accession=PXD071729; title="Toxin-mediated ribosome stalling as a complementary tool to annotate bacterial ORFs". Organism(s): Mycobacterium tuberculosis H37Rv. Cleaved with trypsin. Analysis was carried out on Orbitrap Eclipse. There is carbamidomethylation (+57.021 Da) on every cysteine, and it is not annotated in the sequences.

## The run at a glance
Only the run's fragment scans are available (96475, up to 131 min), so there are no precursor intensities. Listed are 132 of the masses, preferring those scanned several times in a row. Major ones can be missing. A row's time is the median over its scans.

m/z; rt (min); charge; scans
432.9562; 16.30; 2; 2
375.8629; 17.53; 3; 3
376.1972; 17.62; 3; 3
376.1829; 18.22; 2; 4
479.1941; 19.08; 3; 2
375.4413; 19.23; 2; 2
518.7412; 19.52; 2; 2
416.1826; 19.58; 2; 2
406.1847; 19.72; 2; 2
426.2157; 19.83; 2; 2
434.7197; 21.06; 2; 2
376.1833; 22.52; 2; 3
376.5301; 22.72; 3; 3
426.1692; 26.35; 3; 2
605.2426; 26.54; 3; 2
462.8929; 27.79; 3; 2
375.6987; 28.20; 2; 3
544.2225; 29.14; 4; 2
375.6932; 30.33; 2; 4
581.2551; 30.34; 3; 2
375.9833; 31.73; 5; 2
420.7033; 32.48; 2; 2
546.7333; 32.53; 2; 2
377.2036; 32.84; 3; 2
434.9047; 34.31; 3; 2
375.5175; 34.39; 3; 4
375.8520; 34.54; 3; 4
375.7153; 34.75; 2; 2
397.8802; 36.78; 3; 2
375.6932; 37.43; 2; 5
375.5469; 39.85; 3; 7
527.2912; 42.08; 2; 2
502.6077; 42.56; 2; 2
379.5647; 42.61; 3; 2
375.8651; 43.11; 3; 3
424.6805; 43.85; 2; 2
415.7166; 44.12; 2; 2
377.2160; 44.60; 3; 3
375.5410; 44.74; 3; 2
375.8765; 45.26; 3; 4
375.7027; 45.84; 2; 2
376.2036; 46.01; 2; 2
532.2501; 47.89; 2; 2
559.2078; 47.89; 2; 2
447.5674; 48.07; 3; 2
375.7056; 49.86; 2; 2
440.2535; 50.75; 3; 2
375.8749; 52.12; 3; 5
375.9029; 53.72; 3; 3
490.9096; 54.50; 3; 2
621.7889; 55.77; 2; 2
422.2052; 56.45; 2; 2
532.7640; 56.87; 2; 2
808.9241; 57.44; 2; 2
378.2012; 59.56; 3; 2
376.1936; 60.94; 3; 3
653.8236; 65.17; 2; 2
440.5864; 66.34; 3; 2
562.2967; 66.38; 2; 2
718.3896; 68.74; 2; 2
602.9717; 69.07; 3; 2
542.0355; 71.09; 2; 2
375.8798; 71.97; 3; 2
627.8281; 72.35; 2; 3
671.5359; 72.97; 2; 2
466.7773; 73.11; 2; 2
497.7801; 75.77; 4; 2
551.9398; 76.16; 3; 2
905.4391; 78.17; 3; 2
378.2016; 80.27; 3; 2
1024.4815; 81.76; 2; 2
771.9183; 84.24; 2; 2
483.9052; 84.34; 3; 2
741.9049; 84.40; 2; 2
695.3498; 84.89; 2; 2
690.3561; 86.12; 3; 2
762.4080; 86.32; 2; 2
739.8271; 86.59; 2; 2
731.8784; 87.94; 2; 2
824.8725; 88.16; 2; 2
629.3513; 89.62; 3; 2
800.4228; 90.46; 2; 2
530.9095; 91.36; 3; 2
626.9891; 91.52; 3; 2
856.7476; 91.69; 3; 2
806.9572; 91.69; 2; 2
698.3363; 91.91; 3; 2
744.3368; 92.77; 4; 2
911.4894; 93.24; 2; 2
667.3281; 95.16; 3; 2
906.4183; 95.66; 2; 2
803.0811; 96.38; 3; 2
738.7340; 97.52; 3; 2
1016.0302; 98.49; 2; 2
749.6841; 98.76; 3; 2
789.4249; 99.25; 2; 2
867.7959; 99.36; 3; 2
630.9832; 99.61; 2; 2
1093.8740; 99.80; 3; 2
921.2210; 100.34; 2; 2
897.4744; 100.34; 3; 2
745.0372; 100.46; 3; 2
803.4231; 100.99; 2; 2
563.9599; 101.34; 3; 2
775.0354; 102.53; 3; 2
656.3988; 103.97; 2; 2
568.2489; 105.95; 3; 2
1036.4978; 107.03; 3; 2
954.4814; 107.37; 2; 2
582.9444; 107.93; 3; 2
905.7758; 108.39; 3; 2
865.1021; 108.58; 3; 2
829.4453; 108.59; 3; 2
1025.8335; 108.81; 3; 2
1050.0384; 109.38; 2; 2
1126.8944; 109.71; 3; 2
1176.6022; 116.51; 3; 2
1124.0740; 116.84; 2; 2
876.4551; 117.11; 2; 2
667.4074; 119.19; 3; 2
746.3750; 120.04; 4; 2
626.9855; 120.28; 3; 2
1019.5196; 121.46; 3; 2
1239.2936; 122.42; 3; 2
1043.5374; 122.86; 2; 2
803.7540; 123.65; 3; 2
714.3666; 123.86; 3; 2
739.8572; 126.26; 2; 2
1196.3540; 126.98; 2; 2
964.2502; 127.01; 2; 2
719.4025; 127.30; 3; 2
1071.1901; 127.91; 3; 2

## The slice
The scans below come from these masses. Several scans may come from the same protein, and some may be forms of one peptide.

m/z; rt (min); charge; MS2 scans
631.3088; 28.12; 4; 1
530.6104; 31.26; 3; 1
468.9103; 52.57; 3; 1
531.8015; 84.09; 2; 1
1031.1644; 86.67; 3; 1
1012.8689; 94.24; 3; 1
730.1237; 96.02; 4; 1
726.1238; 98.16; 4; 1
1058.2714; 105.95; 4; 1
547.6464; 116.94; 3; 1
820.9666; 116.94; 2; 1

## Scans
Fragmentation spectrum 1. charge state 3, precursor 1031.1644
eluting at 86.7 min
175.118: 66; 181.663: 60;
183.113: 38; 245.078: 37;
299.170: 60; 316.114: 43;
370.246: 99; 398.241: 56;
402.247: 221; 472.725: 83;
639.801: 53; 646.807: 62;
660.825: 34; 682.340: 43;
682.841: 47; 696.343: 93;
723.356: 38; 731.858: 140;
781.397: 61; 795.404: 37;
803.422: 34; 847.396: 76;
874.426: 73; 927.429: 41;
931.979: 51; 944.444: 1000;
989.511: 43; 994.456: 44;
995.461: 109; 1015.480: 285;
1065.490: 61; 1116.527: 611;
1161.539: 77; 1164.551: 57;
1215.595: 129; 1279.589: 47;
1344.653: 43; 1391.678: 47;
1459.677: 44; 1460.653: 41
Best match: AGLGVAM(ox)GNAHPDALAVADEVTAPNSEDGVAR
Chance of being right: 0.99
Assignments:
175.118 → y1
245.078 → int. DE
299.170 → b4
316.114 → int. ADE
370.246 → a5
398.241 → b5
402.247 → y4
472.725 → y9^2
639.801 → b14^2
696.343 → b15^2
723.356 → b16-NH3^2
731.858 → b16^2
781.397 → b17^2
847.396 → y8
874.426 → b19^2
927.429 → y9-NH3
944.444 → y9
995.461 → b11
1015.480 → y10
1116.527 → y11
1215.595 → y12
1279.589 → b27-NH3^2
1344.653 → y13
1391.678 → b15
1459.677 → y14

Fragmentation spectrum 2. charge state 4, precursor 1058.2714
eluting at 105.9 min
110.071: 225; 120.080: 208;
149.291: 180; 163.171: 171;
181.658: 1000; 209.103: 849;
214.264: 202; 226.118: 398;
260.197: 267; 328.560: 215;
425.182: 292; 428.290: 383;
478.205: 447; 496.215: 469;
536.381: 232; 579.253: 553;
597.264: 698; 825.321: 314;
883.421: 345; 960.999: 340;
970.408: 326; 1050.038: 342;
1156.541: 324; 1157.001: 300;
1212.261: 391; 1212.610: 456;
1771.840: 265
Best match: AHDTATPQFVSSPGYEHAWLNPDNTEVSIDHLLSAPAIK via the M+1 peak
Chance of being right: 0.45
Competing matches: AHDTATPQFVSSPGYEHAWLNPDN(deam)TEVSIDHLLSAPAIK (0.10)
Either deamidation, or the instrument picked a heavier isotope.
Assignments (best match):
110.071 → imm(H)
120.080 → imm(F)
209.103 → b2
226.118 → int. PQ
260.197 → y2
425.182 → b4
428.290 → y4
478.205 → b5-H2O
496.215 → b5
579.253 → b6-H2O
597.264 → b6

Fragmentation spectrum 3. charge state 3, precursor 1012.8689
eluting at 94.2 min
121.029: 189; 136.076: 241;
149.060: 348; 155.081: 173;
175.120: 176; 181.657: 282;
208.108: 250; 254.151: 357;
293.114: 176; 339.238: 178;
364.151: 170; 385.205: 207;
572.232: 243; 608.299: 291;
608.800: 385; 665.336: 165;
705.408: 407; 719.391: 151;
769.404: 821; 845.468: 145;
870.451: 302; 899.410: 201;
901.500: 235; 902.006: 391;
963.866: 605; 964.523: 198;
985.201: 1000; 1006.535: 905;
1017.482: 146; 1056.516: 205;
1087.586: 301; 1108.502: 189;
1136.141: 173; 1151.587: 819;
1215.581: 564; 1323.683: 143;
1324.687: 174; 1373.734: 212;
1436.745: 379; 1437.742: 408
Best match: unidentified

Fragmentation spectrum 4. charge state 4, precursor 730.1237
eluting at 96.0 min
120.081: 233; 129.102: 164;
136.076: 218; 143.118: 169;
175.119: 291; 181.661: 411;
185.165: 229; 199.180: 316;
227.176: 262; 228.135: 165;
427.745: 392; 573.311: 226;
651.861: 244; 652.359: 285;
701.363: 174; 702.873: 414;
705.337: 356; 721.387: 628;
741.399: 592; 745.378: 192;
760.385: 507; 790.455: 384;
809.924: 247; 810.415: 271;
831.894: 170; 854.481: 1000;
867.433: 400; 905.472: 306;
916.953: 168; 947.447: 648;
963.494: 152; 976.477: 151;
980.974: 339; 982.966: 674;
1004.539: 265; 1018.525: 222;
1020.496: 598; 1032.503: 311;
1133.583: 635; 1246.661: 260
Best match: M(ox)KPTVPALVACDVDGTLLDDGETVTKR
Chance of being right: 0.99
Assignments:
175.119 → y1
199.180 → int. LL-CO
227.176 → int. LL
427.745 → b8^2
573.311 → b5
702.873 → y13^2
741.399 → b7
760.385 → y14^2
809.924 → y15^2
854.481 → b8
867.433 → y16^2
905.472 → y8
947.447 → y17^2
982.966 → y18^2
1020.496 → y9
1032.503 → y19^2
1133.583 → y10
1246.661 → y11

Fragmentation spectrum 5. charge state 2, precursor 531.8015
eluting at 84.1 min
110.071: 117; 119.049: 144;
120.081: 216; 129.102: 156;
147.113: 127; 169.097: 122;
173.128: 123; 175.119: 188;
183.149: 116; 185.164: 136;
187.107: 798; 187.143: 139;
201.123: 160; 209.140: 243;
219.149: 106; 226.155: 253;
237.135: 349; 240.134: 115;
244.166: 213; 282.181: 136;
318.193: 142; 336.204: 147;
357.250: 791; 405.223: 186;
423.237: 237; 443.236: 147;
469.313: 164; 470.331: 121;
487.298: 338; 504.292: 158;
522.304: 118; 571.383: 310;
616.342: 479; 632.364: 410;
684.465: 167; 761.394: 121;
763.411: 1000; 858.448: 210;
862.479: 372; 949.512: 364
Best match: LSVFELQAR
Chance of being right: 0.99
Assignments:
120.081 → imm(F)
173.128 → a2
175.119 → y1
201.123 → b2
282.181 → b3-H2O
487.298 → y4
616.342 → y5
763.411 → y6
862.479 → y7
949.512 → y8
Probably mixed in: HVVSVNGDTITLPLK/3 at m/z 531.64, with y1 147.113, b2 237.135, b3 336.204, y3 357.250, b4 423.237, y4 470.331, b5 522.304, y5 571.383, y6 684.465

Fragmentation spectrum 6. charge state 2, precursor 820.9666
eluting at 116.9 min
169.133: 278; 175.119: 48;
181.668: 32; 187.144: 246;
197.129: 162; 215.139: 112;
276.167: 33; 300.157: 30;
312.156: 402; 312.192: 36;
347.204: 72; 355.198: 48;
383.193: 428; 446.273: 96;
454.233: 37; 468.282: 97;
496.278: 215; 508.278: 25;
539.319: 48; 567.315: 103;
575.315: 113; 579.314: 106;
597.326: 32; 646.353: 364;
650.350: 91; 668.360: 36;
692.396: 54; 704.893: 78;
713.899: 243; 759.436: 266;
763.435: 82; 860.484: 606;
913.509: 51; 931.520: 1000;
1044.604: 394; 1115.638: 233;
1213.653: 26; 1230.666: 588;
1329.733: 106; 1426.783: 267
Best match: TLPVDALATLAEVATR
Chance of being right: 0.99
Assignments:
175.119 → y1
187.144 → a2
197.129 → b2-H2O
215.139 → b2
276.167 → y2
300.157 → int. DAL
312.156 → int. PVD
312.192 → b3
347.204 → y3
383.193 → int. PVDA
446.273 → y4
496.278 → int. PVDAL
508.278 → b5-H2O
567.315 → int. PVDALA
575.315 → y5
579.314 → b6-H2O
597.326 → b6
646.353 → y6
692.396 → b7-H2O
704.893 → y14-H2O^2
713.899 → y14^2
759.436 → y7
763.435 → b8-H2O
860.484 → y8
913.509 → y9-H2O
931.520 → y9
1044.604 → y10
1115.638 → y11
1213.653 → y12-NH3
1230.666 → y12
1329.733 → y13
1426.783 → y14

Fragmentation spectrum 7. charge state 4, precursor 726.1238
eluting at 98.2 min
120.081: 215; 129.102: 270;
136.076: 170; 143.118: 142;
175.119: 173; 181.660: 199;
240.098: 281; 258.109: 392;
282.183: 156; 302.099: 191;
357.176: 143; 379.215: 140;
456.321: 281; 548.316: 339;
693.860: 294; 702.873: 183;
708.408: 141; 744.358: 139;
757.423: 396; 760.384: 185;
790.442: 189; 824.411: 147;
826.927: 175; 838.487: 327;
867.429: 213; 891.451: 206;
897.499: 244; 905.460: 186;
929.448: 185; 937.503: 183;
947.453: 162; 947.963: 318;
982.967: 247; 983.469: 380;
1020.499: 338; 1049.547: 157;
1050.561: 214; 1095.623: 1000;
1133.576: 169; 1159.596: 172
Relative to scan 4, the neutral mass is about 16.00 Da lighter. Recurring here: that scan's y8, y9, y10, y13^2, y14^2, y16^2, y17^2 and y18^2. Shifted by that mass: that scan's b8 to 838.487.
Best match: MKPTVPALVACDVDGTLLDDGETVTKR
Chance of being right: 0.90
Assignments:
175.119 → y1
282.183 → int. PAL
302.099 → int. DGE
693.860 → y13-H2O^2
702.873 → y13^2
760.384 → y14^2
790.442 → y7
838.487 → b8
867.429 → y16^2
905.460 → y8
947.453 → y17^2
982.967 → y18^2
983.469 → y18^2 13C
1020.499 → y9
1133.576 → y10

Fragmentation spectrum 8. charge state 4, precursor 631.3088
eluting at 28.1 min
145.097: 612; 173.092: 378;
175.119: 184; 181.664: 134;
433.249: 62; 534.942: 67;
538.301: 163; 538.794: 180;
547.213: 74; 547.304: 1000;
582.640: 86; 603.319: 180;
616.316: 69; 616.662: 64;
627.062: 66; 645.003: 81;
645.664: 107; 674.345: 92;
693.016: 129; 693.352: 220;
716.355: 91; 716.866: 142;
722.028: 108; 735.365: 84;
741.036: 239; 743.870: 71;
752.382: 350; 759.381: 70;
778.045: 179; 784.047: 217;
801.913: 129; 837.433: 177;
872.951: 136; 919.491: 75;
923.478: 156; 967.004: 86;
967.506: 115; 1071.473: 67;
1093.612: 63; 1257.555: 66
Best match: TAEGSGSSTAAVASHDPSHTRPSRR
Chance of being right: 0.99
Assignments:
145.097 → a2
173.092 → b2
175.119 → y1
534.942 → y14^3
538.301 → y9-H2O^2
538.794 → y9-NH3^2
547.304 → y9^2
627.062 → parent-NH3^4
645.003 → y18^3
693.016 → y20^3
693.352 → y20^3 13C
716.866 → y12^2
722.028 → y21^3
741.036 → y22^3
743.870 → y13-NH3^2
752.382 → y13^2
784.047 → y23^3
801.913 → y14^2
837.433 → y15^2
872.951 → y16^2
923.478 → y17^2
967.004 → y18^2
967.506 → y18^2 13C
1093.612 → y9

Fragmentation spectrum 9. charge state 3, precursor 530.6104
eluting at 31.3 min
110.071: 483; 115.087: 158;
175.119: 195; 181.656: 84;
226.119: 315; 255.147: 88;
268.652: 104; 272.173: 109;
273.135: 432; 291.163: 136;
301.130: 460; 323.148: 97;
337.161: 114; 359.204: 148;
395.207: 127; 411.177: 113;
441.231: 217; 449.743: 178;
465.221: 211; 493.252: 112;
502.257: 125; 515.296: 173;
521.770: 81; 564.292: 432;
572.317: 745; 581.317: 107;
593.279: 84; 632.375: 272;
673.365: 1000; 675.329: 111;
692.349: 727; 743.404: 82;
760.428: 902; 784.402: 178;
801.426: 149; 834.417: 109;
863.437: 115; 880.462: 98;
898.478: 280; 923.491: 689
Best match: AAGHQVQPQTGGVSPR
Chance of being right: 0.99
Assignments:
110.071 → imm(H)
115.087 → a2
175.119 → y1
226.119 → int. QP
255.147 → y2-NH3
272.173 → y2
323.148 → int. GHQ
337.161 → b4
359.204 → y3
395.207 → b8^2
441.231 → y9-NH3^2
449.743 → y9^2
465.221 → b5
493.252 → int. HQVQ
515.296 → y5
564.292 → b6
572.317 → y6
673.365 → y7
675.329 → b7-NH3
692.349 → b7
784.402 → y8-NH3
801.426 → y8
880.462 → y9-H2O
898.478 → y9

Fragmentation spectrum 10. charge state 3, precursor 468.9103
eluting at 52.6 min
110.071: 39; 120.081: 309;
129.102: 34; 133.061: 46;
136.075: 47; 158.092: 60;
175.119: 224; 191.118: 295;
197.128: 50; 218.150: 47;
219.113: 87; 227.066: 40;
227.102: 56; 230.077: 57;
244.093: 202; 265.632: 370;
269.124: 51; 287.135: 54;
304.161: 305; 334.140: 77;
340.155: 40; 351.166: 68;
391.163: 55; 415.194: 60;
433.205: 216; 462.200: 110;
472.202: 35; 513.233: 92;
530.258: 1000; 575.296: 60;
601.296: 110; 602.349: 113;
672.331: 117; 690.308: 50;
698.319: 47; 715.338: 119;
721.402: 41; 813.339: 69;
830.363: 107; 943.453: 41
Best match: KAGAASADMAAELAK
Chance of being right: 0.60
Assignments:
120.081 → b3-H2O^2
129.102 → y1-H2O
191.118 → b5-H2O^2
218.150 → y2
287.135 → int. GAAS
530.258 → y11-H2O^2
602.349 → y6
672.331 → b8
Probably mixed in: AFDQIDNAPEER/3 at m/z 468.89, with y1 175.119, b2 219.113, y2 304.161, b3 334.140, y3 433.205, b4 462.200, y5 601.296, b6 690.308, y6 715.338, y7 830.363, y8 943.453

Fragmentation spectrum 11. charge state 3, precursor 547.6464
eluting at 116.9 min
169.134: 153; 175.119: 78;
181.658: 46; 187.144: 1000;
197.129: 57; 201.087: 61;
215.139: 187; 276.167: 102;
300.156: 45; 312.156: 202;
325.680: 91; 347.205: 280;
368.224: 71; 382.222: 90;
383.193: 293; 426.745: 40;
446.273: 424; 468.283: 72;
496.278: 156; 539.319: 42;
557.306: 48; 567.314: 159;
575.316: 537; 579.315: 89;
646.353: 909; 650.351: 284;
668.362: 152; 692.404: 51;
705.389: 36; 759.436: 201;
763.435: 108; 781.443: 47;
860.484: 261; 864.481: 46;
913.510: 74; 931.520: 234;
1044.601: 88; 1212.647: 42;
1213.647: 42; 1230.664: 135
Same neutral mass as scan 6, in a different charge state and at about the same time. The peaks in common include scan 6's y4, y5, y6, y7, y8, y9, y10 and y12.
Best match: TLPVDALATLAEVATR
Chance of being right: 0.99
Assignments:
175.119 → y1
187.144 → a2
197.129 → b2-H2O
201.087 → int. AE
215.139 → b2
276.167 → y2
300.156 → int. DAL
312.156 → int. PVD
347.205 → y3
383.193 → int. PVDA
446.273 → y4
496.278 → int. PVDAL
557.306 → y5-H2O
567.314 → int. PVDALA
575.316 → y5
579.315 → b6-H2O
646.353 → y6
692.404 → b7-H2O
705.389 → y14-NH3^2
759.436 → y7
763.435 → b8-H2O
781.443 → b8
860.484 → y8
864.481 → b9-H2O
913.510 → y9-H2O
931.520 → y9
1044.601 → y10
1213.647 → y12-NH3
1230.664 → y12

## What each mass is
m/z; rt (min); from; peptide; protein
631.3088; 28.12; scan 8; TAEGSGSSTAAVASHDPSHTRPSRR; glpX
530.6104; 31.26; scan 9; AAGHQVQPQTGGVSPR; purT
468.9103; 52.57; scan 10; KAGAASADMAAELAK (uncertain); Conserved protein (O07810), if the peptide is right
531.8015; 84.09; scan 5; LSVFELQAR; purT
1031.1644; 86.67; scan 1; AGLGVAM(ox)GNAHPDALAVADEVTAPNSEDGVAR; Conserved protein (O07810)
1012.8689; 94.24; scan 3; unknown; -
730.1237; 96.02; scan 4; M(ox)KPTVPALVACDVDGTLLDDGETVTKR; Conserved protein (O07810)
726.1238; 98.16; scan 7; MKPTVPALVACDVDGTLLDDGETVTKR; Conserved protein (O07810)
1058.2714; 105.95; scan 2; AHDTATPQFVSSPGYEHAWLNPDNTEVSIDHLLSAPAIK via the M+1 peak (only a guess); Conserved protein (O07810), if the peptide is right
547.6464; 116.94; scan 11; TLPVDALATLAEVATR; Conserved protein (O07810)
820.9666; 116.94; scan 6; TLPVDALATLAEVATR; Conserved protein (O07810)

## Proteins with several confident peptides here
- Scans 1, 4, 6, 7 and 11: 3 peptides of Conserved protein (Rv3813c, O07810). These scans cover residues 1-27, 87-102 and 235-266 of its 273 residues. Scans 2 and 10 may belong here too.
- Scans 5 and 9: 2 peptides of Phosphoribosylglycinamide formyltransferase 2 (purT, P95197). These scans cover residues 197-212 and 322-330 of its 419 residues.